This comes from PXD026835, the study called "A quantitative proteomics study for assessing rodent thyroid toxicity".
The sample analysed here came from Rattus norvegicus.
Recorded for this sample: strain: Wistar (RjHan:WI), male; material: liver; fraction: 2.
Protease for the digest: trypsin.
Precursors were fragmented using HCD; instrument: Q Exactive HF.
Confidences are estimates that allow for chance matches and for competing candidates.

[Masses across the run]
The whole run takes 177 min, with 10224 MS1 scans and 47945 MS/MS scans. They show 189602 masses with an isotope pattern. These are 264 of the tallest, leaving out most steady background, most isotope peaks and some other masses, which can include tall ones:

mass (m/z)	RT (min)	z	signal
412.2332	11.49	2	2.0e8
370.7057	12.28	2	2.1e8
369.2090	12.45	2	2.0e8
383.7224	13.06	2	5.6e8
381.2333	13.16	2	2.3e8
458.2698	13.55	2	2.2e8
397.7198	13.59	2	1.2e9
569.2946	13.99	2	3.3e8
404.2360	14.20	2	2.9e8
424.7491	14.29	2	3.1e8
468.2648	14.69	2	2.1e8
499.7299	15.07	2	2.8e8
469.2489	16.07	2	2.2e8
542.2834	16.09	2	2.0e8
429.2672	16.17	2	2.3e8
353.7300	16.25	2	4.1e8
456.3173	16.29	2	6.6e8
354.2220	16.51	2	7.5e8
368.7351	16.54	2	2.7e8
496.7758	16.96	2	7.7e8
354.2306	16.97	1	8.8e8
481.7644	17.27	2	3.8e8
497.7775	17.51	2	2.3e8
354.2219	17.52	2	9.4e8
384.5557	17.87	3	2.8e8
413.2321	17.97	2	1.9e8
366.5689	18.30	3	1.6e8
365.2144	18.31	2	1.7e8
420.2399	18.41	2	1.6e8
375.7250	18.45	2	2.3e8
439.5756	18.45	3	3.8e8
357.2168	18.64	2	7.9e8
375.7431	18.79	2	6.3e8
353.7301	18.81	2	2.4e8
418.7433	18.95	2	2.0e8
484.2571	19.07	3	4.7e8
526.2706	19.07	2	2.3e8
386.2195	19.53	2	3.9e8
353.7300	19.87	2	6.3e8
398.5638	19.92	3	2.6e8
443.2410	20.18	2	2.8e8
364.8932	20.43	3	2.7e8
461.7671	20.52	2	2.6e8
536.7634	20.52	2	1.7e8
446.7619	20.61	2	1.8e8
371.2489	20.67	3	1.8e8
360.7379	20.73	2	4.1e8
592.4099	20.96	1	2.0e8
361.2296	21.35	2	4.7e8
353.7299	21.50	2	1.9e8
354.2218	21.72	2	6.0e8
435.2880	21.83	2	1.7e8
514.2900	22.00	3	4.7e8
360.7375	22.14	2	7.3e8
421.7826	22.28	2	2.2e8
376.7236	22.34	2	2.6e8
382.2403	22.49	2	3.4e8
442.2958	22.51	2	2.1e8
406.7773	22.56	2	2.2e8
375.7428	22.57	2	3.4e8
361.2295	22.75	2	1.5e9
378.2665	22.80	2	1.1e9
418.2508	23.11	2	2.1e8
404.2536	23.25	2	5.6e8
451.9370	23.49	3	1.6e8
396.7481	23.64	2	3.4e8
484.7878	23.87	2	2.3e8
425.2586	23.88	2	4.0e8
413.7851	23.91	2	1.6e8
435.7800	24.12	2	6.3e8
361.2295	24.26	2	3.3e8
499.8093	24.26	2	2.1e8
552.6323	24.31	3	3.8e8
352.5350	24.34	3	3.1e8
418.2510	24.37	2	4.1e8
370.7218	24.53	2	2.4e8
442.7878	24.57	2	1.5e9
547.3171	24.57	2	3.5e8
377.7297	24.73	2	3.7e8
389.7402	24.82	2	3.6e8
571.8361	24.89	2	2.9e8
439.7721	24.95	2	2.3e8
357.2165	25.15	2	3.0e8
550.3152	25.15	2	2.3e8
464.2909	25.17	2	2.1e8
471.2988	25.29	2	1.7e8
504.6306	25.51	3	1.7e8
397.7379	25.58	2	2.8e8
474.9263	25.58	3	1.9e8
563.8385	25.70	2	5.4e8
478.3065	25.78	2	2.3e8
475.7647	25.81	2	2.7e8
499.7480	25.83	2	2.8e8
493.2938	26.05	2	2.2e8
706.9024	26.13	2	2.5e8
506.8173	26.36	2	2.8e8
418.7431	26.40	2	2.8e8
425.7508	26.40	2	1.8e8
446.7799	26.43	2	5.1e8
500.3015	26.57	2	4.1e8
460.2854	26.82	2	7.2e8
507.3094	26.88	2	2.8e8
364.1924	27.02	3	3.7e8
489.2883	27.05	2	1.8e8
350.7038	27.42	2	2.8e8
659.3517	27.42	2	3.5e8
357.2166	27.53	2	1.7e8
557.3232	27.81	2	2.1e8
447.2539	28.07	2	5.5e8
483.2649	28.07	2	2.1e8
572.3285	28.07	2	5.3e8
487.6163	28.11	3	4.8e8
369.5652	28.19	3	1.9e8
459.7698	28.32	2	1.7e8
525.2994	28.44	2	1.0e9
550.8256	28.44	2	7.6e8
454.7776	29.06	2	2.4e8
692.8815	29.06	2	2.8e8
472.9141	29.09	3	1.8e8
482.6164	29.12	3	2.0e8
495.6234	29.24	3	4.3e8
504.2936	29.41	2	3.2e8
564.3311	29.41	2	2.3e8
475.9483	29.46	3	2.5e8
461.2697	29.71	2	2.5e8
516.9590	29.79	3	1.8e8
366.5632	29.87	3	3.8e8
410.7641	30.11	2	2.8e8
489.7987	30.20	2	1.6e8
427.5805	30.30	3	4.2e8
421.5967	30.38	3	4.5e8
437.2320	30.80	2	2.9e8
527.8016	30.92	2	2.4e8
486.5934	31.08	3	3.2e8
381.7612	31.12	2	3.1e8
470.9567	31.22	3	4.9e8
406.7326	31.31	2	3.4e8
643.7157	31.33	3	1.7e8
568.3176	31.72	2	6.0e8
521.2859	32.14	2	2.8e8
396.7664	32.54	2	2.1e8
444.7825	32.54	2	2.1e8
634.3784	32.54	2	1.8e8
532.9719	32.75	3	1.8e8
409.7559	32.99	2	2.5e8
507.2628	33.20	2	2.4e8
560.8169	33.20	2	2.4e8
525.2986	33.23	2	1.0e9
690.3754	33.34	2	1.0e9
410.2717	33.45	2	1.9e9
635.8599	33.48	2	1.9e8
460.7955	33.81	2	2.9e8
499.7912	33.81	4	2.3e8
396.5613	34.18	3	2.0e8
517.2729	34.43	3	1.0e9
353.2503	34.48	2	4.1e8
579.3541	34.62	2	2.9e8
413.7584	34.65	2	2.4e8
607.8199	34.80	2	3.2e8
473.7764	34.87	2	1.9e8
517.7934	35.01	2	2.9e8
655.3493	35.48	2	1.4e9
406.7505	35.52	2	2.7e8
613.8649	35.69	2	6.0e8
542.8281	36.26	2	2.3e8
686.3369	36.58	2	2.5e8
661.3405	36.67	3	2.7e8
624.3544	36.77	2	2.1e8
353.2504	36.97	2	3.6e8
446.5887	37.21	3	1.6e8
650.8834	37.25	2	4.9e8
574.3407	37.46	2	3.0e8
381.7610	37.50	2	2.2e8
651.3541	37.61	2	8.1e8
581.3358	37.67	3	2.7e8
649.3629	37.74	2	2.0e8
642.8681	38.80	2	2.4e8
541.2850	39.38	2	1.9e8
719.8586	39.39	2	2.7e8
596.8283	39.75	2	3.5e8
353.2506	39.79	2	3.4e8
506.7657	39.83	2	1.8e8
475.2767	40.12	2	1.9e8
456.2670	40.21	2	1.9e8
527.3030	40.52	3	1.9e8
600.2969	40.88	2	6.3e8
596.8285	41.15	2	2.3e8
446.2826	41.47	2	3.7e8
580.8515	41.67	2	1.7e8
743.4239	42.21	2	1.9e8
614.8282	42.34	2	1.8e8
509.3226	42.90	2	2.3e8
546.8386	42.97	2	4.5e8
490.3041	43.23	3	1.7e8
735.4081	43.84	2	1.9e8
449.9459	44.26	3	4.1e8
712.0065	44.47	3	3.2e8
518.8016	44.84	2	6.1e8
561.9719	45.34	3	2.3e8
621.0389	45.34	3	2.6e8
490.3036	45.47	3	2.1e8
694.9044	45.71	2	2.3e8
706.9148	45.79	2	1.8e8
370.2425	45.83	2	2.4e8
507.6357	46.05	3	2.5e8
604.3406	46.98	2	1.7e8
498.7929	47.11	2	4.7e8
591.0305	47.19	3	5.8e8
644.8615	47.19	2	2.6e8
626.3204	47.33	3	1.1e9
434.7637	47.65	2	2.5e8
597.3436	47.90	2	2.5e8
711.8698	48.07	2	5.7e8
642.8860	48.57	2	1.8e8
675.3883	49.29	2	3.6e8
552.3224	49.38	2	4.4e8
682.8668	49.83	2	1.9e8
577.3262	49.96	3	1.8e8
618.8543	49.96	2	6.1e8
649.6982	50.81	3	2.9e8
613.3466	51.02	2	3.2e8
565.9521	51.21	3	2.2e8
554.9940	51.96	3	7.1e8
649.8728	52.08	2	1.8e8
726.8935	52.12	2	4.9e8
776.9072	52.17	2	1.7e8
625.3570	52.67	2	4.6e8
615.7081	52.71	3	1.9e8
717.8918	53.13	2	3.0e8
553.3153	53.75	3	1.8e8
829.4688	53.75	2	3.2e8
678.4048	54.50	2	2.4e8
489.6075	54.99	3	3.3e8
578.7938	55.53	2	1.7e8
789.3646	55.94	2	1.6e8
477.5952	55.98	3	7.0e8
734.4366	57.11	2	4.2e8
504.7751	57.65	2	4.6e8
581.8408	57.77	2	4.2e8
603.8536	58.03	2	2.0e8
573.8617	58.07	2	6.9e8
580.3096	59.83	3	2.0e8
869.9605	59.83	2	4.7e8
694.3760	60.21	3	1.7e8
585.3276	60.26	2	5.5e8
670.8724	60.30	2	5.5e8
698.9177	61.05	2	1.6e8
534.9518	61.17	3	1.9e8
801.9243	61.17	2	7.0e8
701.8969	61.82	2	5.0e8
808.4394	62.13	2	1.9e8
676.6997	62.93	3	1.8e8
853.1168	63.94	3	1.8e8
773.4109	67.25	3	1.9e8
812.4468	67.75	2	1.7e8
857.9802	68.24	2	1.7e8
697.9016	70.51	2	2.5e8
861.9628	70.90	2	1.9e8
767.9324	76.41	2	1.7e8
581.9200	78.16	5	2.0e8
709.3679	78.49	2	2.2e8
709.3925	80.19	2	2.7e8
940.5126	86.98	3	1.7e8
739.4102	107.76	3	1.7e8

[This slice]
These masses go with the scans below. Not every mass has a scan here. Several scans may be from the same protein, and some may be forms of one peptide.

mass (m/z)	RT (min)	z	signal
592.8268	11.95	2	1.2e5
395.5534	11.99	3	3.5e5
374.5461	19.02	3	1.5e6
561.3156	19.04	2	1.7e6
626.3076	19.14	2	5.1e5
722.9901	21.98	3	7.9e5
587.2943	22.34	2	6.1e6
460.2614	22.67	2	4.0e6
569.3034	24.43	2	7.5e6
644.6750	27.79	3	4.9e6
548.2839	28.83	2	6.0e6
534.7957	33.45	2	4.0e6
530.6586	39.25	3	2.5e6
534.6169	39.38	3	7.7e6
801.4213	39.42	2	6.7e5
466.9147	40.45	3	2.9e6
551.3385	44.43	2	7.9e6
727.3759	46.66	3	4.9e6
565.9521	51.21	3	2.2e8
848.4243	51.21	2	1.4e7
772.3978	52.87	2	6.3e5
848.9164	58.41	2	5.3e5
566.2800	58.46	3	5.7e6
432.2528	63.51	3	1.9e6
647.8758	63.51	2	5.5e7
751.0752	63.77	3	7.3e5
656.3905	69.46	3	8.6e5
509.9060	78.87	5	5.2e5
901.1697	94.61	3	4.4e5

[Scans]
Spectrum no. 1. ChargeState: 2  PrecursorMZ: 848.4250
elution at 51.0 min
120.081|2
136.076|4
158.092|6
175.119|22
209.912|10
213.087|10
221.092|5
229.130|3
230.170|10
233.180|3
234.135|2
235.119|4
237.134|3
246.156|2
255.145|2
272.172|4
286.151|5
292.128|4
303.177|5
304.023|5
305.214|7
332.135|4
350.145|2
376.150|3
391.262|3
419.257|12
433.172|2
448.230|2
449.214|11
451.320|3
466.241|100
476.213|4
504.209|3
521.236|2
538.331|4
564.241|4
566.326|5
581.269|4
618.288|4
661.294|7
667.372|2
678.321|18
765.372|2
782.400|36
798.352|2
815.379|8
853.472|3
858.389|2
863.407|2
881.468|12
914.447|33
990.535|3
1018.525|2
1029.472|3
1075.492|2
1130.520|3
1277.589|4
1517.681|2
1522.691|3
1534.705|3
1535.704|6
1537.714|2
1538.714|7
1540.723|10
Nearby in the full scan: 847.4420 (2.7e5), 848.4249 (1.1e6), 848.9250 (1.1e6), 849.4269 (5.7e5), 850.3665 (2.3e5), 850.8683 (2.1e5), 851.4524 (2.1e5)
Annotated peaks: {"175.119": "y1", "246.156": "y2", "303.177": "y3", "466.241": "y4", "581.269": "y5", "678.321": "y6", "815.379": "y7", "914.447": "y8", "1029.472": "y9", "1130.520": "y10", "1277.589": "y11", "419.257": "b1", "566.326": "b2", "667.372": "b3", "782.400": "b4", "881.468": "b5", "1018.525": "b6", "158.092": "y1-NH3", "229.130": "y2-NH3", "286.151": "y3-NH3", "448.230": "y4-H2O", "449.214": "y4-NH3", "564.241": "y5-NH3", "661.294": "y6-NH3", "798.352": "y7-NH3", "765.372": "b4-NH3", "391.262": "a1", "538.331": "a2", "853.472": "a5", "990.535": "a6", "213.087": "internal PD", "221.092": "internal YG", "235.119": "internal HP", "237.134": "internal VH", "292.128": "internal YGA", "350.145": "internal HPD", "376.150": "internal PDY", "433.172": "internal PDYG", "504.209": "internal PDYGA", "120.081": "imm F", "136.076": "imm Y", "305.214": "tag ion"}
ID: [+304.2071]-NFTDVHPDYGAR
Chance of being right: 99%
Source protein: Catalase (Cat, P04762)

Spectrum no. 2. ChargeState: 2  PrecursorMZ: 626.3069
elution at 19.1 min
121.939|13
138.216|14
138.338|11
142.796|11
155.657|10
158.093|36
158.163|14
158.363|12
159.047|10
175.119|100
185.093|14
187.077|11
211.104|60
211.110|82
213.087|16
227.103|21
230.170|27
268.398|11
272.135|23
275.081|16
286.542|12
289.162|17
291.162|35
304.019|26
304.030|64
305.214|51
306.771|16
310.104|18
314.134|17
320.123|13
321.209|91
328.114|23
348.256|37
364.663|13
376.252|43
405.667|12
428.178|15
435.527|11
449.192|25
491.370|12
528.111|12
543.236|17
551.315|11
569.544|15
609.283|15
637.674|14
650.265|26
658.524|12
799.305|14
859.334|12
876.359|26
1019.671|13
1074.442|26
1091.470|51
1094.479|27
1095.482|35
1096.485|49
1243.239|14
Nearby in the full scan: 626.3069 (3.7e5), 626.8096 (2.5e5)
Annotated peaks: {"175.119": "y1", "289.162": "y2", "449.192": "y3", "650.265": "y5", "876.359": "y7", "376.252": "b1", "158.093": "y1-NH3", "272.135": "y2-NH3", "859.334": "y7-NH3", "348.256": "a1", "314.134": "internal PES", "428.178": "internal PESN", "305.214": "tag ion"}
ID: [+304.2071]-APESNC[+57.0215]NR
Chance of being right: 75%
Source protein: H-2 class II histocompatibility antigen gamma chain (Cd74, P10247), if the peptide is right

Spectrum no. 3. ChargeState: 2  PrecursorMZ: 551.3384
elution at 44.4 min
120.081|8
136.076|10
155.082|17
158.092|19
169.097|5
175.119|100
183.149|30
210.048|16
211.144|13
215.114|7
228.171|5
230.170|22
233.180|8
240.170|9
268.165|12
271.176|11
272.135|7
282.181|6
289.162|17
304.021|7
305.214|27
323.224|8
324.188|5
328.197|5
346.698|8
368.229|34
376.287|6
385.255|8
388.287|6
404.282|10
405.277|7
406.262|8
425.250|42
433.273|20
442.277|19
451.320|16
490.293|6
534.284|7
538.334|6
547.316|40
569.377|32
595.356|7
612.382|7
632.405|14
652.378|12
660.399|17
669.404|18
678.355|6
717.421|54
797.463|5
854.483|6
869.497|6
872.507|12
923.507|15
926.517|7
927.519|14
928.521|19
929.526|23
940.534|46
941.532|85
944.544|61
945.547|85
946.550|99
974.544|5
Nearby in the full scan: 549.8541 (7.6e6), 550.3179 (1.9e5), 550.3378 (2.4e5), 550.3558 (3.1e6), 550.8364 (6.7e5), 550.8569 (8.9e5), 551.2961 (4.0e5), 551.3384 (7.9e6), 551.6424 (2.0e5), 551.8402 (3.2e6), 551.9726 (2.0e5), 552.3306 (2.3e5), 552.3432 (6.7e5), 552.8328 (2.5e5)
Annotated peaks: {"175.119": "y1", "385.255": "y3", "442.277": "y4", "612.382": "y6", "669.404": "y7", "433.273": "b1", "490.293": "b2", "547.316": "b3", "660.399": "b4", "717.421": "b5", "158.092": "y1-NH3", "271.176": "y2-NH3", "368.229": "y3-NH3", "425.250": "y4-NH3", "538.334": "y5-NH3", "595.356": "y6-NH3", "652.378": "y7-NH3", "405.277": "a1", "632.405": "a4", "268.165": "internal LGP", "305.214": "tag ion"}
ID: [+304.2071]-QGGLGPIR
Chance of being right: 99%
Source protein: Peroxiredoxin-4 (Prdx4, Q9Z0V5)

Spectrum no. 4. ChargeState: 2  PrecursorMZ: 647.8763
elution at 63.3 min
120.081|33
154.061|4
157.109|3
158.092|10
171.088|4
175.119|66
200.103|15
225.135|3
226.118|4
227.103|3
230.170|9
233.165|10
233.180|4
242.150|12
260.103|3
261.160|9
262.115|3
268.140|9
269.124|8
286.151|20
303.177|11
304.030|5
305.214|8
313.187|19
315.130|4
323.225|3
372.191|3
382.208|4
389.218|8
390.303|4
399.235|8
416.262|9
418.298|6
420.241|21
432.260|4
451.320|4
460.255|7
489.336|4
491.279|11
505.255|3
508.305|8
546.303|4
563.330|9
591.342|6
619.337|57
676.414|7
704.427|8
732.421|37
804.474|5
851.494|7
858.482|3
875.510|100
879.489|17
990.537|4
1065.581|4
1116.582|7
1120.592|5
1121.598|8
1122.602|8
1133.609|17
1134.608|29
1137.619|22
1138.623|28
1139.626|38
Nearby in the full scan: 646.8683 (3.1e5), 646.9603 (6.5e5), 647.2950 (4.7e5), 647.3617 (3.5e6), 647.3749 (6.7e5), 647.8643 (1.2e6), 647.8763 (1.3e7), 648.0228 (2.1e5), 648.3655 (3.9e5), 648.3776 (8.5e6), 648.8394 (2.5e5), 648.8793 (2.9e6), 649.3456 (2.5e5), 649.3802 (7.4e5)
Annotated peaks: {"175.119": "y1", "303.177": "y2", "416.262": "y3", "563.330": "y4", "676.414": "y5", "804.474": "y6", "875.510": "y7", "420.241": "b1", "491.279": "b2", "619.337": "b3", "732.421": "b4", "879.489": "b5", "157.109": "y1-H2O", "158.092": "y1-NH3", "286.151": "y2-NH3", "399.235": "y3-NH3", "546.303": "y4-NH3", "858.482": "y7-NH3", "591.342": "a3", "704.427": "a4", "851.494": "a5", "200.103": "internal AQ", "233.165": "internal LF-CO", "242.150": "internal QL", "261.160": "internal LF", "313.187": "internal AQL", "389.218": "internal QLF", "460.255": "internal AQLF", "120.081": "imm F", "305.214": "tag ion"}
ID: [+304.2071]-DAQLFIQR
Chance of being right: 99%
Source protein: Catalase (Cat, P04762)

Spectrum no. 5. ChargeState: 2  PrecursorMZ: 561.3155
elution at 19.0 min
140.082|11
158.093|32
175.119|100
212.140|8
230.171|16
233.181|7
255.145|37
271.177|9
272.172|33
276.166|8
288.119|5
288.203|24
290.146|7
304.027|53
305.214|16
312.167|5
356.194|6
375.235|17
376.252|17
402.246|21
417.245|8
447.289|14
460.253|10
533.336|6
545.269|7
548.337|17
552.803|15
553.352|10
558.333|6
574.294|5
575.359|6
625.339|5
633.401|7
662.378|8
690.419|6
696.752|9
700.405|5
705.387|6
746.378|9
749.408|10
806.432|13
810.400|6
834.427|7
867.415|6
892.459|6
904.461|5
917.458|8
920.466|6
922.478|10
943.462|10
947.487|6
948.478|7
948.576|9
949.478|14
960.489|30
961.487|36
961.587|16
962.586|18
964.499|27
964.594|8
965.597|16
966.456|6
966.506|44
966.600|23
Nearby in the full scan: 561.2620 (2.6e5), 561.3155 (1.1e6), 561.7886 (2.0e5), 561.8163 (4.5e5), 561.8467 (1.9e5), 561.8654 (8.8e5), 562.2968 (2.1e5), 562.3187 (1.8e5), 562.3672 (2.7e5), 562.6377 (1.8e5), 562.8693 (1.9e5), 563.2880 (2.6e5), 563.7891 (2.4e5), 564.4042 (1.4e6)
Annotated peaks: {"175.119": "y1", "272.172": "y2", "460.253": "y4", "574.294": "y5", "746.378": "y7", "376.252": "b1", "447.289": "b2", "548.337": "b3", "662.378": "b4", "749.408": "b5", "158.093": "y1-NH3", "255.145": "y2-NH3", "356.194": "y3-NH3", "552.803": "p-NH3++", "305.214": "tag ion"}
ID: [+304.2071]-AATNSTPR
Chance of being right: 99%
Source protein: Jupiter microtubule associated homolog 2 (Jpt2, Q5BK20)

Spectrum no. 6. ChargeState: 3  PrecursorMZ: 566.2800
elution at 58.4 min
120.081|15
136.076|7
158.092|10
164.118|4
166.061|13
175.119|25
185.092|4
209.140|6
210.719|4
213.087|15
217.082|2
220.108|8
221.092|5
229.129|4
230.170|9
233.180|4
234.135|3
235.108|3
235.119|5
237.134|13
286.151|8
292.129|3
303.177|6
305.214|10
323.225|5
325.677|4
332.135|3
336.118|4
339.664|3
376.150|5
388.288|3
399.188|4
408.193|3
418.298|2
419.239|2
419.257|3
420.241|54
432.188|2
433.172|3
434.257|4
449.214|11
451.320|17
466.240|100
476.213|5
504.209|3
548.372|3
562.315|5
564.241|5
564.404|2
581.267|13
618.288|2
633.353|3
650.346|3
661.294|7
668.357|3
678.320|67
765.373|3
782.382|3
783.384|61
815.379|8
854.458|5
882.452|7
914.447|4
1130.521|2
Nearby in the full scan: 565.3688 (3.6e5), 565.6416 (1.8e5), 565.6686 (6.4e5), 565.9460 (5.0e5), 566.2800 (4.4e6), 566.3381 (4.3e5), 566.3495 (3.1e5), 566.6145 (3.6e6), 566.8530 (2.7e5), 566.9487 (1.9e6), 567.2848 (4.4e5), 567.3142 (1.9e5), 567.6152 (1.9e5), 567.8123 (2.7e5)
Against scan 1, the neutral mass is about 0.98 Da heavier. Recurring here: scan 1's y1, y3, y4, y5, y6, y7, y8 and y10. Moved by the same mass: that scan's b1 to 420.241, b3 to 668.357, b4 to 783.384, b5 to 882.452.
Annotated peaks: {"175.119": "y1", "303.177": "y3", "466.240": "y4", "581.267": "y5", "678.320": "y6", "339.664": "y6++", "815.379": "y7", "408.193": "y7++", "914.447": "y8", "1130.521": "y10", "420.241": "b1", "668.357": "b3", "783.384": "b4", "882.452": "b5", "158.092": "y1-NH3", "229.129": "y2-NH3", "286.151": "y3-NH3", "449.214": "y4-NH3", "564.241": "y5-NH3", "661.294": "y6-NH3", "399.188": "y7-H2O++", "650.346": "b3-H2O", "765.373": "b4-H2O", "854.458": "a5", "185.092": "internal PD-CO", "209.140": "internal VH-CO", "213.087": "internal PD", "217.082": "internal TD", "221.092": "internal YG", "235.119": "internal HP", "237.134": "internal VH", "292.129": "internal YGA", "336.118": "internal DYG", "376.150": "internal PDY", "433.172": "internal PDYG", "504.209": "internal PDYGA", "120.081": "imm F", "136.076": "imm Y", "305.214": "tag ion"}
ID: [+304.2071]-N[+0.9840]FTDVHPDYGAR
Chance of being right: 99%
Source protein: Catalase (Cat, P04762)

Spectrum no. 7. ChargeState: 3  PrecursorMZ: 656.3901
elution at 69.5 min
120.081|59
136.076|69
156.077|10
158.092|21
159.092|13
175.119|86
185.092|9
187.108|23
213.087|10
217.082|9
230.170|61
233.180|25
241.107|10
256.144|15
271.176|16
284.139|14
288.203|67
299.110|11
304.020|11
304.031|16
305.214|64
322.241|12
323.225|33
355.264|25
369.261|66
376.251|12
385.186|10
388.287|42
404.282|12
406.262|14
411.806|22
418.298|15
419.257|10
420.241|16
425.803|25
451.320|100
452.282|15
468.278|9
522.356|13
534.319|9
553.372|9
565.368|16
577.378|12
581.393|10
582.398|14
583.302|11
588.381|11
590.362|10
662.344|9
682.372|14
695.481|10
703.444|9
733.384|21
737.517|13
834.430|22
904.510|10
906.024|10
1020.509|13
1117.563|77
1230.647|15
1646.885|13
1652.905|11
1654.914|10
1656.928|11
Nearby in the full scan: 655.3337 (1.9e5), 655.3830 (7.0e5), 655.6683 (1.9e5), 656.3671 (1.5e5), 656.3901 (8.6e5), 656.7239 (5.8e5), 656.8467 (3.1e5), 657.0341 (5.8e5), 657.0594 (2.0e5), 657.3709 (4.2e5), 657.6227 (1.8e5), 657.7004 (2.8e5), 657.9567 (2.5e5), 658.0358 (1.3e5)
Annotated peaks: {"175.119": "y1", "288.203": "y2", "662.344": "y6", "733.384": "y7", "834.430": "y8", "1020.509": "y9", "1117.563": "y10", "1230.647": "y11", "737.517": "b1", "369.261": "b1++", "425.803": "b2++", "158.092": "y1-NH3", "271.176": "y2-NH3", "385.186": "internal PWT", "159.092": "imm W", "305.214": "tag ion"}
ID: [+304.2071]-K[+304.2071]IPWTAASSELR
Chance of being right: 99%
Source protein: SRA stem-loop-interacting RNA-binding protein, mitochondrial (Slirp, D4A4W6)

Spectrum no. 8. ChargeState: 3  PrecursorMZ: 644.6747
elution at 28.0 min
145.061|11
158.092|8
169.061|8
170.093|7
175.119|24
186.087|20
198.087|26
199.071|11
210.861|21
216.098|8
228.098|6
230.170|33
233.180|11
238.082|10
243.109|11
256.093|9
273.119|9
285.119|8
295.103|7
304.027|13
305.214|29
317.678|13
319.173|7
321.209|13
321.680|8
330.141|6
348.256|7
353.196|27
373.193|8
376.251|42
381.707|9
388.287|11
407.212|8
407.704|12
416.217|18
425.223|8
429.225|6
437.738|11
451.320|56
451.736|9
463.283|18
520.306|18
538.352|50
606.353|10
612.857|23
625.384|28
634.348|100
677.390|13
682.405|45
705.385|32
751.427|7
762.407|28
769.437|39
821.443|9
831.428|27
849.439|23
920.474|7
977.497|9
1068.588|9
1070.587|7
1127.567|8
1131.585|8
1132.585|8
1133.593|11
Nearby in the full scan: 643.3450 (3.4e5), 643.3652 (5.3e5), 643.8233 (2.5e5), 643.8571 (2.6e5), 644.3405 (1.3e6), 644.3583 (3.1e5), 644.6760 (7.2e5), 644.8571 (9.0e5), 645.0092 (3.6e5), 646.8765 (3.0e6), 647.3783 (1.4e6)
Annotated peaks: -
ID: none found

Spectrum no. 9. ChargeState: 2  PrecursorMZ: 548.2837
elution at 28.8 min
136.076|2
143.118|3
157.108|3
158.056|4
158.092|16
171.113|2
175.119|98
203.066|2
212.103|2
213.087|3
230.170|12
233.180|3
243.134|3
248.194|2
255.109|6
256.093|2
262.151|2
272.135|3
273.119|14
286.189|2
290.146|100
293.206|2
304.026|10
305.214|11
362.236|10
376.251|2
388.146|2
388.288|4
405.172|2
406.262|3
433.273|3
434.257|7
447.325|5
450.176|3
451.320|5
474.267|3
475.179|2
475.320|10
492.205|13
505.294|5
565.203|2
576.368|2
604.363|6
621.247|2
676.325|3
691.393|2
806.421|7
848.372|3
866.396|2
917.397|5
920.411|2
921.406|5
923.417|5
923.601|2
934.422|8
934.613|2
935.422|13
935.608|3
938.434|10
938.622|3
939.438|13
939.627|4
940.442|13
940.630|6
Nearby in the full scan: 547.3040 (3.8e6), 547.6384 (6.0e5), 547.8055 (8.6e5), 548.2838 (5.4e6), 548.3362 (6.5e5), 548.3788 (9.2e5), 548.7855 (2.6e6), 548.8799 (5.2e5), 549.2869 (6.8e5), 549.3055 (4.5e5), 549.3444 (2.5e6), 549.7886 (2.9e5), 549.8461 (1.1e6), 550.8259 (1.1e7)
Annotated peaks: {"175.119": "y1", "290.146": "y2", "405.172": "y3", "492.205": "y4", "621.247": "y5", "362.236": "b1", "475.320": "b2", "604.363": "b3", "691.393": "b4", "806.421": "b5", "157.108": "y1-H2O", "158.092": "y1-NH3", "272.135": "y2-H2O", "273.119": "y2-NH3", "388.146": "y3-NH3", "475.179": "y4-NH3", "447.325": "a2", "576.368": "a3", "203.066": "internal SD", "243.134": "internal LE", "305.214": "tag ion"}
ID: [+304.2071]-GLESDDR
Chance of being right: 99%
Source protein: Peroxiredoxin-4 (Prdx4, Q9Z0V5)

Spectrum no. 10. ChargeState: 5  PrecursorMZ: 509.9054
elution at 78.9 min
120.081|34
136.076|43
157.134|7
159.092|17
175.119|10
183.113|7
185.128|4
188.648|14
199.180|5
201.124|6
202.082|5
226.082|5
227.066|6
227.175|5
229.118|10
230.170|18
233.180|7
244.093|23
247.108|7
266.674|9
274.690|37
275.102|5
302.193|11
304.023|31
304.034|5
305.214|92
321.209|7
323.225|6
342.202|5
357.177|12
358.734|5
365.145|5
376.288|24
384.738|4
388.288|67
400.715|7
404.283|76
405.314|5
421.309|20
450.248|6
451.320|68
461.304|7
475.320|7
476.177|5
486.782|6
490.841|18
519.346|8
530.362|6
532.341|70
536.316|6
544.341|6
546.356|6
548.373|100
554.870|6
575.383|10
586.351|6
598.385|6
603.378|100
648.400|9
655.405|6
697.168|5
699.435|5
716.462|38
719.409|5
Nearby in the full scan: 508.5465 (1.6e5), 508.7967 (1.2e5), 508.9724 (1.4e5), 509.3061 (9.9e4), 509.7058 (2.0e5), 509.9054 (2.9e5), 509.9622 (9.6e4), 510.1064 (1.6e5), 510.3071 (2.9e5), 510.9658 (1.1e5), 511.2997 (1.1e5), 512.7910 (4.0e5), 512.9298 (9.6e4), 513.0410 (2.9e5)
Annotated peaks: {"451.320": "y1", "548.373": "y2", "274.690": "y2++", "490.841": "y3++", "554.870": "y4++", "598.385": "y5++", "655.405": "y6++", "404.283": "b1", "532.341": "b2", "603.378": "b3", "716.462": "b4", "530.362": "y2-H2O", "546.356": "y4-NH3++", "586.351": "b3-NH3", "699.435": "b4-NH3", "376.288": "a1", "575.383": "a3", "157.134": "internal AL-CO", "185.128": "internal AL", "199.180": "internal LL-CO", "201.124": "internal LD-CO", "202.082": "internal NS", "227.175": "internal LL", "229.118": "internal LD", "244.093": "internal DQ", "342.202": "internal LLD", "357.177": "internal LDQ", "365.145": "internal YNS", "648.400": "internal SQK[+304.2071]", "136.076": "imm Y", "305.214": "tag ion"}
ID: [+304.2071]-VQALLDQYNSQK[+304.2071]PK[+304.2071] as its M+1 isotope
Chance of being right: 99%
Source protein: Catalase (Cat, P04762)

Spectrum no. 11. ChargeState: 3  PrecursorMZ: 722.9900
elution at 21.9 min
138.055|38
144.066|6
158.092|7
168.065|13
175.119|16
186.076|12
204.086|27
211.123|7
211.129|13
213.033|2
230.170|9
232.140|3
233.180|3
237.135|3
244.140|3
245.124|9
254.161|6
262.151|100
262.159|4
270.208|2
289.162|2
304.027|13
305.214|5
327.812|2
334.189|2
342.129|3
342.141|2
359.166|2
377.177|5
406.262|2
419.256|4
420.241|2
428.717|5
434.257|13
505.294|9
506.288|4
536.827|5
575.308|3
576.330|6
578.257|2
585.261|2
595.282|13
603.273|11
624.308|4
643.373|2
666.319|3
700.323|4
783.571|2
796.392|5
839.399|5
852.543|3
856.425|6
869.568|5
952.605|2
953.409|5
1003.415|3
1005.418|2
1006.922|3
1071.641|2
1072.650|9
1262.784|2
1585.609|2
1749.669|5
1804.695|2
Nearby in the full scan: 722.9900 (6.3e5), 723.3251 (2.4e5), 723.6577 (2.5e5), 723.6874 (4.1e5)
Annotated peaks: {"175.119": "y1", "262.151": "y2", "377.177": "y3", "603.273": "y5", "856.425": "y7", "428.717": "y7++", "419.256": "b1", "506.288": "b2", "666.319": "b3", "953.409": "b13++", "158.092": "y1-NH3", "244.140": "y2-H2O", "245.124": "y2-NH3", "359.166": "y3-H2O", "585.261": "y5-H2O", "839.399": "y7-NH3", "342.129": "internal PED", "595.282": "internal PRPED", "305.214": "tag ion"}
ID: [+304.2071]-NSC[+57.0215]NQC[+57.0215]NEPRPEDSR
Chance of being right: 99%
Source protein: TATA-box binding protein associated factor 15 (Taf15, B2RYG5)

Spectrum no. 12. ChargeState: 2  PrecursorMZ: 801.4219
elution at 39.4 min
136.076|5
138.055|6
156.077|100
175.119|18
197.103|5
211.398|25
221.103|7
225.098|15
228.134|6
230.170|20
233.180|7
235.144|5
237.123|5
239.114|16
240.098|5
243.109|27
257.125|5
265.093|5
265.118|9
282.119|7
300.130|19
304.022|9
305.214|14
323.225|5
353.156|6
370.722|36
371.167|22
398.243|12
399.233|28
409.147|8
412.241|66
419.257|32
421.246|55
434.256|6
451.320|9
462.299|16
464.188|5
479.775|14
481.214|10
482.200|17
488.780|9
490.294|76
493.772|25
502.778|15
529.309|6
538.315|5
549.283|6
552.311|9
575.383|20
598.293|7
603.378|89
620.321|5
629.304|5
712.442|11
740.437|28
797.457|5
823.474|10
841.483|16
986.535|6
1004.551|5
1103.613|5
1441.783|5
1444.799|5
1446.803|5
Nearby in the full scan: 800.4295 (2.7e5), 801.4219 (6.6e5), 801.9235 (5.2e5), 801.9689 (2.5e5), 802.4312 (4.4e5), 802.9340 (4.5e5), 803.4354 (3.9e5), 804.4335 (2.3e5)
Annotated peaks: {"156.077": "y1", "243.109": "y2", "300.130": "y3", "371.167": "y4", "598.293": "y6", "419.257": "b1", "490.294": "b2", "603.378": "b3", "740.437": "b4", "841.483": "b5", "1004.551": "b6", "502.778": "b6++", "1103.613": "b7", "552.311": "b7++", "225.098": "y2-H2O", "282.119": "y3-H2O", "353.156": "y4-H2O", "481.214": "y5-H2O", "482.200": "y5-NH3", "823.474": "b5-H2O", "986.535": "b6-H2O", "493.772": "b6-H2O++", "462.299": "a2", "575.383": "a3", "712.442": "a4", "221.103": "internal HT-H2O", "228.134": "internal VQ", "237.123": "internal TY-CO", "239.114": "internal HT", "257.125": "internal QAG", "265.118": "internal TY", "136.076": "imm Y", "305.214": "tag ion"}
ID: [+304.2071]-NAIHTYVQAGSH
Chance of being right: 99%
Source protein: Catalase (Cat, P04762)

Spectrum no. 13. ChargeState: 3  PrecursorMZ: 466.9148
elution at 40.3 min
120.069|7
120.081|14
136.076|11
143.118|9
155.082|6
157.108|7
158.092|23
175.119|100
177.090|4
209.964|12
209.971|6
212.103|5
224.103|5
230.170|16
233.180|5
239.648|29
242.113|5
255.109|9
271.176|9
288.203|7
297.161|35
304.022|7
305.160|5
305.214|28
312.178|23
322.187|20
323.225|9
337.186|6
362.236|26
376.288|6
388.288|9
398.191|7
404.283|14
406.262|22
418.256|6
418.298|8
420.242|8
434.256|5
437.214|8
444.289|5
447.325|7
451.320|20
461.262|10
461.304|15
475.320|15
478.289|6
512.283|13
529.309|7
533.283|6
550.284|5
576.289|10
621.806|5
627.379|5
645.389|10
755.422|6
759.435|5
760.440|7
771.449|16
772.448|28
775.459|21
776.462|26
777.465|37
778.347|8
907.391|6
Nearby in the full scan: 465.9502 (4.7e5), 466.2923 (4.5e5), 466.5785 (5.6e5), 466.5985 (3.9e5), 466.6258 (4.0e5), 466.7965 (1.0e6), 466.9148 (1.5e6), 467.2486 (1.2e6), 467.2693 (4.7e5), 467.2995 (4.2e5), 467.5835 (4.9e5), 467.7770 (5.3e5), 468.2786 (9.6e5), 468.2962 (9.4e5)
Compared with scan 9, the neutral mass is about 303.17 Da heavier. The peaks in common include that scan's b1, b2 and y1.
Annotated peaks: {"175.119": "y1", "322.187": "y2", "478.289": "y3", "239.648": "y3++", "297.161": "y4++", "398.191": "y6++", "362.236": "b1", "475.320": "b2", "157.108": "y1-H2O", "158.092": "y1-NH3", "305.160": "y2-NH3", "461.262": "y3-NH3", "576.289": "y4-NH3", "778.347": "y6-NH3", "907.391": "y7-NH3", "447.325": "a2", "120.081": "imm F", "305.214": "tag ion"}
ID: [+304.2071]-GLESDDRFR
Chance of being right: 99%
Source protein: Peroxiredoxin-4 (Prdx4, Q9Z0V5)

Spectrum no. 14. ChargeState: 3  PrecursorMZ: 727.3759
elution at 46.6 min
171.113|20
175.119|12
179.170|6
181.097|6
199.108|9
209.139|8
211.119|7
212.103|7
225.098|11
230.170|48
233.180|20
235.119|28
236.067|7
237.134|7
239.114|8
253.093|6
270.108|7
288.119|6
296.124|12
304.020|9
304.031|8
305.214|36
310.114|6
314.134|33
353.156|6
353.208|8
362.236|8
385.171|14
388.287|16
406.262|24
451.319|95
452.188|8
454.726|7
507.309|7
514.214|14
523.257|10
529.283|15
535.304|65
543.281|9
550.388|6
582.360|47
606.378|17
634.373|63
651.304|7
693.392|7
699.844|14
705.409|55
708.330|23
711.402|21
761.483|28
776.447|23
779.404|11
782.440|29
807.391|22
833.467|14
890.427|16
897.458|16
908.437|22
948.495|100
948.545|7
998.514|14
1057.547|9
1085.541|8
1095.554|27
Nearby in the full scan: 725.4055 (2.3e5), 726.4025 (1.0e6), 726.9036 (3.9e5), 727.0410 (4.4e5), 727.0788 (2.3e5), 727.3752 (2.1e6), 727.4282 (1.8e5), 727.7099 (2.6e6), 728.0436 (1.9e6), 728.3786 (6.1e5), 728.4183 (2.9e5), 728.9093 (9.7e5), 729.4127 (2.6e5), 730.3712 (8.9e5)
Annotated peaks: {"451.319": "y1", "582.360": "y2", "711.402": "y3", "782.440": "y4", "897.458": "y5", "998.514": "y6", "406.262": "b1", "535.304": "b2", "634.373": "b3", "705.409": "b4", "776.447": "b5", "833.467": "b6", "948.495": "b7", "543.281": "b8++", "699.844": "b11++", "693.392": "y3-H2O", "507.309": "a2", "606.378": "a3", "171.113": "internal VA", "181.097": "internal PT-H2O", "199.108": "internal PT", "225.098": "internal DH-CO", "235.119": "internal HP", "253.093": "internal DH", "270.108": "internal TDA-H2O", "288.119": "internal TDA", "296.124": "internal PTD-H2O", "310.114": "internal GDH", "314.134": "internal PTD", "385.171": "internal PTDA", "514.214": "internal PTDAE", "305.214": "tag ion"}
ID: [+304.2071]-TEVAAGDHPTDAEMK[+304.2071]
Chance of being right: 99%
Source protein: Peptidyl-prolyl cis-trans isomerase FKBP4 (Fkbp4, Q9QVC8)

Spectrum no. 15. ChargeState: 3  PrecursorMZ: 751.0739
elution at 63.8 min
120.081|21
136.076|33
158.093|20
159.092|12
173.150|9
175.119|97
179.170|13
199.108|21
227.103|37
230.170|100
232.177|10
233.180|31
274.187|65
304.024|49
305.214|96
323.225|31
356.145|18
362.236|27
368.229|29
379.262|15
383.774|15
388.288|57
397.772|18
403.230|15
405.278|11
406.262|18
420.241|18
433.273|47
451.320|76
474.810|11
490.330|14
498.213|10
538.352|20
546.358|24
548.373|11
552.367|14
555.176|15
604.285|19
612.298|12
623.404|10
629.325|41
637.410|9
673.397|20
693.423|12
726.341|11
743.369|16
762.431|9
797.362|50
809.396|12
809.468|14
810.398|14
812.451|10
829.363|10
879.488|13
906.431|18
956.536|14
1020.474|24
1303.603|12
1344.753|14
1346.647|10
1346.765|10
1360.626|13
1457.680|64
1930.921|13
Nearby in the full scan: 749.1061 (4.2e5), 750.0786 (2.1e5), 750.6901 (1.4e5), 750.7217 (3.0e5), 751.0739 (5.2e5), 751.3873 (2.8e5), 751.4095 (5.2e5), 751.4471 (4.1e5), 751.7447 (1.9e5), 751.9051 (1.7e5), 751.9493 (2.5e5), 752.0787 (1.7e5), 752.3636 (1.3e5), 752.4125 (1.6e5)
Annotated peaks: {"175.119": "y1", "274.187": "y2", "403.230": "y3", "629.325": "y5", "743.369": "y6", "906.431": "y7", "1020.474": "y8", "1303.603": "y10", "1360.626": "y11", "1457.680": "y12", "362.236": "b1", "397.772": "b2++", "474.810": "b4++", "673.397": "b7++", "158.093": "y1-NH3", "612.298": "y5-NH3", "726.341": "y6-NH3", "356.145": "internal PEE", "136.076": "imm Y", "159.092": "imm W", "305.214": "tag ion"}
ID: [+304.2071]-GK[+304.2071]PGPWNYNPEEVR
Chance of being right: 99%
Source protein: Type I iodothyronine deiodinase (Dio1, P24389)

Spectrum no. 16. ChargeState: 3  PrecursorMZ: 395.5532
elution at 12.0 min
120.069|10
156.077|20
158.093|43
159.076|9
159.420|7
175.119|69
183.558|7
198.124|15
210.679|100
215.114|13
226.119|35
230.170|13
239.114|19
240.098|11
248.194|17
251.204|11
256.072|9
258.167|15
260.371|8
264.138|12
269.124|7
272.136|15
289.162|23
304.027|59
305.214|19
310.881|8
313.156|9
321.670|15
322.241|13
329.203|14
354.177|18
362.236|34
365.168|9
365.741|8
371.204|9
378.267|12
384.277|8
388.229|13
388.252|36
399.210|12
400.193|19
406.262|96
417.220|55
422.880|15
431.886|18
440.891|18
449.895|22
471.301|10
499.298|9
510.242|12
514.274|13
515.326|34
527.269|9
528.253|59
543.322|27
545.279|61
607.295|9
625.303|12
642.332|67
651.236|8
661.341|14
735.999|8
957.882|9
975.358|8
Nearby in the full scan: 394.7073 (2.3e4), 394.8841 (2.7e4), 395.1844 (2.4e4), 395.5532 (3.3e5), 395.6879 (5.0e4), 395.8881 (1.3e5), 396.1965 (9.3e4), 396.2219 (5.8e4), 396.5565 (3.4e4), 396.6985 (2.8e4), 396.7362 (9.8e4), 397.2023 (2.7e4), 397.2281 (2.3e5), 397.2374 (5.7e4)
Annotated peaks: {"175.119": "y1", "289.162": "y3", "417.220": "y4", "545.279": "y5", "642.332": "y6", "321.670": "y6++", "406.262": "b1", "543.322": "b2", "158.093": "y1-NH3", "215.114": "y2-NH3", "272.136": "y3-NH3", "399.210": "y4-H2O", "400.193": "y4-NH3", "528.253": "y5-NH3", "625.303": "y6-NH3", "313.156": "y6-NH3++", "378.267": "a1", "515.326": "a2", "198.124": "internal PQ-CO", "226.119": "internal PQ", "354.177": "internal PQQ", "305.214": "tag ion"}
ID: [+304.2071]-THPQQGGR
Chance of being right: 99%
Source protein: Coiled-coil domain containing 9 (Ccdc9, M0RA86)

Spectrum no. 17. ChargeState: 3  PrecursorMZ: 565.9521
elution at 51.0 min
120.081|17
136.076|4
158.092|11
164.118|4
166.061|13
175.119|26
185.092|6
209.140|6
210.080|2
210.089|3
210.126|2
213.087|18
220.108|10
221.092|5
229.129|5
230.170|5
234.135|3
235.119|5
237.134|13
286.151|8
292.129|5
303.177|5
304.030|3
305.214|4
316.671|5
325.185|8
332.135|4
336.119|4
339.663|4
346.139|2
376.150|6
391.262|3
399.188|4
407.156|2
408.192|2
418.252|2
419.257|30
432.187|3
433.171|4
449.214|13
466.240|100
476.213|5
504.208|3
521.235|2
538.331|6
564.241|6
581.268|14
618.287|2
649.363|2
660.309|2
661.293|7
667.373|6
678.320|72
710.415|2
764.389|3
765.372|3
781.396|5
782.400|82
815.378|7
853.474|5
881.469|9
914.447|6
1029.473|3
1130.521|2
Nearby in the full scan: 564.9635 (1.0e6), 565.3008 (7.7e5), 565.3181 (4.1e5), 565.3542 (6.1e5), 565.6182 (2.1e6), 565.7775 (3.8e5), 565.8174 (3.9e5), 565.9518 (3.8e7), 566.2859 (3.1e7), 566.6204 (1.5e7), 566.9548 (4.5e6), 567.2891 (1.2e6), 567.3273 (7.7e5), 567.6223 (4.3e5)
The same neutral mass as scan 1, at another charge and at about the same time. Recurring here: that scan's y3, y4, y5, y6, y7, y8, y9 and y10.
Annotated peaks: {"175.119": "y1", "303.177": "y3", "466.240": "y4", "581.268": "y5", "678.320": "y6", "339.663": "y6++", "815.378": "y7", "408.192": "y7++", "914.447": "y8", "1029.473": "y9", "1130.521": "y10", "419.257": "b1", "667.373": "b3", "782.400": "b4", "881.469": "b5", "158.092": "y1-NH3", "229.129": "y2-NH3", "286.151": "y3-NH3", "449.214": "y4-NH3", "564.241": "y5-NH3", "660.309": "y6-H2O", "661.293": "y6-NH3", "399.188": "y7-H2O++", "649.363": "b3-H2O", "764.389": "b4-H2O", "765.372": "b4-NH3", "391.262": "a1", "538.331": "a2", "853.474": "a5", "185.092": "internal PD-CO", "209.140": "internal VH-CO", "213.087": "internal PD", "221.092": "internal YG", "235.119": "internal HP", "237.134": "internal VH", "292.129": "internal YGA", "336.119": "internal DYG", "376.150": "internal PDY", "407.156": "internal DYGA", "433.171": "internal PDYG", "504.208": "internal PDYGA", "120.081": "imm F", "136.076": "imm Y", "305.214": "tag ion"}
ID: [+304.2071]-NFTDVHPDYGAR
Chance of being right: 99%
Source protein: Catalase (Cat, P04762)

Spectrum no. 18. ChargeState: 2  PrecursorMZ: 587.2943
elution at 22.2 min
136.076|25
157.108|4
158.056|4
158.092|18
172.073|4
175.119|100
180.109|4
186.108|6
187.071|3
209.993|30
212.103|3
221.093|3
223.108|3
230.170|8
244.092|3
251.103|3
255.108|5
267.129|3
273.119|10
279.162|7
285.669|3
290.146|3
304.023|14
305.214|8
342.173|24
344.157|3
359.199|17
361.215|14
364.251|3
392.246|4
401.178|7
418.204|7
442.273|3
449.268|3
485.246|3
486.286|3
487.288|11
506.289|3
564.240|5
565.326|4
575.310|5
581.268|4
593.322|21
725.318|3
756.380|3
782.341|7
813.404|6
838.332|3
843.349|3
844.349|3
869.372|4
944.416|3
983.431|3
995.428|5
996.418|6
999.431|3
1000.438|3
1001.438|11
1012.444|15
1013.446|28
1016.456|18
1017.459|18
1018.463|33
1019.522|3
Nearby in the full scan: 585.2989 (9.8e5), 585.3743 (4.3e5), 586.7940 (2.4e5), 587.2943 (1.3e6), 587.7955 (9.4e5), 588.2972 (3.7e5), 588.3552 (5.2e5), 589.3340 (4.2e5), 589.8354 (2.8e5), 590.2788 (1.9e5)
Annotated peaks: {"175.119": "y1", "290.146": "y2", "418.204": "y4", "581.268": "y5", "725.318": "y7", "782.341": "y8", "392.246": "b1", "449.268": "b2", "506.289": "b3", "593.322": "b4", "756.380": "b5", "813.404": "b6", "157.108": "y1-H2O", "158.092": "y1-NH3", "273.119": "y2-NH3", "344.157": "y3-NH3", "401.178": "y4-NH3", "564.240": "y5-NH3", "575.310": "b4-H2O", "364.251": "a1", "565.326": "a4", "244.092": "internal GAD", "136.076": "imm Y", "305.214": "tag ion"}
ID: [+304.2071]-SGGSYGADR
Chance of being right: 99%
Source protein: TATA-box binding protein associated factor 15 (Taf15, B2RYG5)

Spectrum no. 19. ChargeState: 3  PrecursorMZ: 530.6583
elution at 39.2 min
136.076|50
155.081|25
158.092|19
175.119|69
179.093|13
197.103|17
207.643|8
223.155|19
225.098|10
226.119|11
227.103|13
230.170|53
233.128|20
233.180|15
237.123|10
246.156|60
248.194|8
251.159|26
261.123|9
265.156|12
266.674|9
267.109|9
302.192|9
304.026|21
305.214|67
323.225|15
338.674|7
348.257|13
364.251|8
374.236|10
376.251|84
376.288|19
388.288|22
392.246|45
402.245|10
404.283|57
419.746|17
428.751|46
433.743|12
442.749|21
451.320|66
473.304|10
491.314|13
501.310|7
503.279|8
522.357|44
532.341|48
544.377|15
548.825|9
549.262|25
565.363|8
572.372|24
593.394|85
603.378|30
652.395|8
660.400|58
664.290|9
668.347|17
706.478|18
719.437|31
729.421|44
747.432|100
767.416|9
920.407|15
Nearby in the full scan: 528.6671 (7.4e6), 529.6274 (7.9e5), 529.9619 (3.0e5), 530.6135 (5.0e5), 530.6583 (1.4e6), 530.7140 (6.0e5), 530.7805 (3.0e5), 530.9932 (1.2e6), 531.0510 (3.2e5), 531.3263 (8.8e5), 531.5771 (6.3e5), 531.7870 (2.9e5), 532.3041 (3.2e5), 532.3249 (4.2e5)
Annotated peaks: {"451.320": "y1", "522.357": "y2", "593.394": "y3", "706.478": "y4", "404.283": "b1", "532.341": "b2", "603.378": "b3", "660.400": "b4", "747.432": "b5", "442.749": "b6++", "729.421": "b5-H2O", "433.743": "b6-H2O++", "376.288": "a1", "719.437": "a5", "305.214": "tag ion"}
ID: [+304.2071]-VQAGSHIAAK[+304.2071]
Chance of being right: 99%
Source protein: Catalase (Cat, P04762)

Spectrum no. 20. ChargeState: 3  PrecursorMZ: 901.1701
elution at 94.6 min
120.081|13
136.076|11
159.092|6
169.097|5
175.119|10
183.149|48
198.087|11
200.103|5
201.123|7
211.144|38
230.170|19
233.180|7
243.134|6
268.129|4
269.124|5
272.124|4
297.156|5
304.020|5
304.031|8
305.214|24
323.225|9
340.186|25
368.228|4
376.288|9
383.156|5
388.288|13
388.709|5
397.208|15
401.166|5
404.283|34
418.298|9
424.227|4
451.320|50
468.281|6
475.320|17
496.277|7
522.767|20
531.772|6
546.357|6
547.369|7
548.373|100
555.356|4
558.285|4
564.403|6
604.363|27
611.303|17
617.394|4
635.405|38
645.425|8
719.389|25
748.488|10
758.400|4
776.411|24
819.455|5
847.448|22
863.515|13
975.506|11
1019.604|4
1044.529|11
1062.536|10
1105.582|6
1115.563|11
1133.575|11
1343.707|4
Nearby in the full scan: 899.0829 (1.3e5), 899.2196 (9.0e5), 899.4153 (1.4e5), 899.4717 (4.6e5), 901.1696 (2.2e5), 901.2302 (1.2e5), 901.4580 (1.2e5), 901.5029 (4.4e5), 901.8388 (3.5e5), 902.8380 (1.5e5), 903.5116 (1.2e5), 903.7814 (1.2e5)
Annotated peaks: {"451.320": "y1", "548.373": "y2", "635.405": "y3", "748.488": "y4", "863.515": "y5", "1019.604": "y7", "404.283": "b1", "475.320": "b2", "604.363": "b3", "719.389": "b4", "776.411": "b5", "847.448": "b6", "975.506": "b7", "1062.536": "b8", "1133.575": "b9", "1343.707": "b11", "617.394": "y3-H2O", "1105.582": "y19-NH3++", "758.400": "b5-H2O", "1044.529": "b8-H2O", "1115.563": "b9-H2O", "376.288": "a1", "819.455": "a6", "169.097": "internal AP", "183.149": "internal PL-CO", "200.103": "internal AQ", "201.123": "internal IS", "211.144": "internal PL", "243.134": "internal LE", "272.124": "internal GVD", "340.186": "internal PLE", "397.208": "internal PLEG", "401.166": "internal EGVD", "496.277": "internal PLEGV", "611.303": "internal PLEGVD", "305.214": "tag ion"}
ID: [+304.2071]-VAEN[+0.9840]GAQSAPLPLEGVDISPK[+304.2071]
Chance of being right: 99%
Source protein: Peptidyl-prolyl cis-trans isomerase FKBP4 (Fkbp4, Q9QVC8)

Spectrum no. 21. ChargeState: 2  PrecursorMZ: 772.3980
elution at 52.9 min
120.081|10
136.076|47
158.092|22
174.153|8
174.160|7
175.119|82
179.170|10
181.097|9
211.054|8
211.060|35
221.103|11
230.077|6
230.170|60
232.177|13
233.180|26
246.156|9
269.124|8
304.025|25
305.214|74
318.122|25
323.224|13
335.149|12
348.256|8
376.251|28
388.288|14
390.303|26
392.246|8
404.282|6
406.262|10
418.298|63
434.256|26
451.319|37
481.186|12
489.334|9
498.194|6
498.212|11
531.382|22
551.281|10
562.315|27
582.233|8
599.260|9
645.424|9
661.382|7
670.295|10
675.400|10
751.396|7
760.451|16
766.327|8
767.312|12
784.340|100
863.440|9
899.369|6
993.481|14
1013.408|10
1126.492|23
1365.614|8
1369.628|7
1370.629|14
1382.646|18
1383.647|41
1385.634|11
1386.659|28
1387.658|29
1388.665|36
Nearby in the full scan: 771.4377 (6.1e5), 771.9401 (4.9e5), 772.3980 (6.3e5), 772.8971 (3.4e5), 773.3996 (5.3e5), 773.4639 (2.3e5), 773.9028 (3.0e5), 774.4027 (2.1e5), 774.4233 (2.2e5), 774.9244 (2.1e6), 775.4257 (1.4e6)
Annotated peaks: {"175.119": "y1", "335.149": "y2", "498.212": "y3", "599.260": "y4", "670.295": "y5", "784.340": "y6", "899.369": "y7", "1013.408": "y8", "1126.492": "y9", "418.298": "b1", "531.382": "b2", "645.424": "b3", "760.451": "b4", "158.092": "y1-NH3", "318.122": "y2-NH3", "481.186": "y3-NH3", "582.233": "y4-NH3", "766.327": "y6-H2O", "767.312": "y6-NH3", "390.303": "a1", "230.077": "internal ND", "136.076": "imm Y", "305.214": "tag ion"}
ID: [+304.2071]-IINDNATYC[+57.0215]R
Chance of being right: 99%
Source protein: Nucleolar protein 56 (Nop56, F7FCF9)

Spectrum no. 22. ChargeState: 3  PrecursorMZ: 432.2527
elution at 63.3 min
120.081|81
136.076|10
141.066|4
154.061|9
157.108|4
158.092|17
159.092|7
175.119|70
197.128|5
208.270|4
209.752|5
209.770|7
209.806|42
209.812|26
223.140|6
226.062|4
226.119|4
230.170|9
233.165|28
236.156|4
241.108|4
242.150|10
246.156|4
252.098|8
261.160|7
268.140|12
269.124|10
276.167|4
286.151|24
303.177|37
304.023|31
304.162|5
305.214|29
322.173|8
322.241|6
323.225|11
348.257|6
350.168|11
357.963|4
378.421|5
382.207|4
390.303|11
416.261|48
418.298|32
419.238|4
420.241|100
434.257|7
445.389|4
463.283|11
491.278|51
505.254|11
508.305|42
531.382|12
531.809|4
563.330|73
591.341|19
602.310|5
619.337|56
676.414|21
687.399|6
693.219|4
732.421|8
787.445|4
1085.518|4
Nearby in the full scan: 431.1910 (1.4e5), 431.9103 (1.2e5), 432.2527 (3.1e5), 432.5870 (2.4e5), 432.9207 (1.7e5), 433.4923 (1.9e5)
Same neutral mass as scan 4, at another charge and at about the same time. Recurring here: scan 4's b2, b3, b4, y1, y2, y3, y4 and y5.
Annotated peaks: {"175.119": "y1", "303.177": "y2", "416.261": "y3", "563.330": "y4", "676.414": "y5", "420.241": "b1", "491.278": "b2", "619.337": "b3", "732.421": "b4", "157.108": "y1-H2O", "158.092": "y1-NH3", "286.151": "y2-NH3", "787.445": "y6-NH3", "602.310": "b3-NH3", "463.283": "a2", "591.341": "a3", "233.165": "internal LF-CO", "242.150": "internal QL", "261.160": "internal LF", "120.081": "imm F", "305.214": "tag ion"}
ID: [+304.2071]-DAQLFIQR
Chance of being right: 99%
Source protein: Catalase (Cat, P04762)

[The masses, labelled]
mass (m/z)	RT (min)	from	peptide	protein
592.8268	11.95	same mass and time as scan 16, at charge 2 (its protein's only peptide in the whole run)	[+304.2071]-THPQQGGR	Ccdc9 (rests on one peptide)
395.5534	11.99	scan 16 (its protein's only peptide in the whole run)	[+304.2071]-THPQQGGR	Ccdc9 (rests on one peptide)
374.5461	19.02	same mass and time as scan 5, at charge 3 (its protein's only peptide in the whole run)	[+304.2071]-AATNSTPR	Jpt2 (rests on one peptide)
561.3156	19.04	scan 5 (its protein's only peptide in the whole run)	[+304.2071]-AATNSTPR	Jpt2 (rests on one peptide)
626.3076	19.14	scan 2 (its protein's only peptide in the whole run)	[+304.2071]-APESNC[+57.0215]NR (uncertain)	Cd74, if the peptide is right (rests on one peptide)
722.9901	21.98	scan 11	[+304.2071]-NSC[+57.0215]NQC[+57.0215]NEPRPEDSR	Taf15
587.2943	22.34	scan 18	[+304.2071]-SGGSYGADR	Taf15
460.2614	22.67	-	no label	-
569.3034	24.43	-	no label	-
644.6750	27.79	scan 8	no label	-
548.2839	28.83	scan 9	[+304.2071]-GLESDDR	Prdx4
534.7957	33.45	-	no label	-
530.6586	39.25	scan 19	[+304.2071]-VQAGSHIAAK[+304.2071]	Cat
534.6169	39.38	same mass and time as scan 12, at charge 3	[+304.2071]-NAIHTYVQAGSH	Cat
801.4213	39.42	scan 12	[+304.2071]-NAIHTYVQAGSH	Cat
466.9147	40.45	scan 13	[+304.2071]-GLESDDRFR	Prdx4
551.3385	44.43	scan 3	[+304.2071]-QGGLGPIR	Prdx4
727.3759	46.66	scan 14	[+304.2071]-TEVAAGDHPTDAEMK[+304.2071]	Fkbp4
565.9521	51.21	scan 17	[+304.2071]-NFTDVHPDYGAR	Cat
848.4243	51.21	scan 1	[+304.2071]-NFTDVHPDYGAR	Cat
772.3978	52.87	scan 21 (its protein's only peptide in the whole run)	[+304.2071]-IINDNATYC[+57.0215]R	Nop56 (rests on one peptide)
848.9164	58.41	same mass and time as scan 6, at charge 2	[+304.2071]-N[+0.9840]FTDVHPDYGAR	Cat
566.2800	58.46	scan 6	[+304.2071]-N[+0.9840]FTDVHPDYGAR	Cat
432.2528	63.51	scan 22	[+304.2071]-DAQLFIQR	Cat
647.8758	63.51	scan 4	[+304.2071]-DAQLFIQR	Cat
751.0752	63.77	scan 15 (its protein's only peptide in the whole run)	[+304.2071]-GK[+304.2071]PGPWNYNPEEVR	Dio1 (rests on one peptide)
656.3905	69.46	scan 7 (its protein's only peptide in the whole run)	[+304.2071]-K[+304.2071]IPWTAASSELR	Slirp (rests on one peptide)
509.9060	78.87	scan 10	[+304.2071]-VQALLDQYNSQK[+304.2071]PK[+304.2071] as its M+1 isotope	Cat
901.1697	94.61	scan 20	[+304.2071]-VAEN[+0.9840]GAQSAPLPLEGVDISPK[+304.2071]	Fkbp4

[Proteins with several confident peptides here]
- Scans 1, 4, 6, 10, 12, 17, 19 and 22: 5 peptides of Catalase (Cat, P04762). These scans cover residues 469-476 and 481-522 of its 527 residues.
- Scans 3, 9 and 13: 3 peptides of Peroxiredoxin-4 (Prdx4, Q9Z0V5). These scans cover residues 39-47 and 168-175 of its 273 residues.
- Scans 11 and 18: 2 peptides of TATA-box binding protein associated factor 15 (Taf15, B2RYG5). These scans cover residues 372-386 and 430-438 of its 572 residues.
- Scans 14 and 20: 2 peptides of Peptidyl-prolyl cis-trans isomerase FKBP4 (Fkbp4, Q9QVC8). These scans cover residues 8-28 and 427-441 of its 458 residues.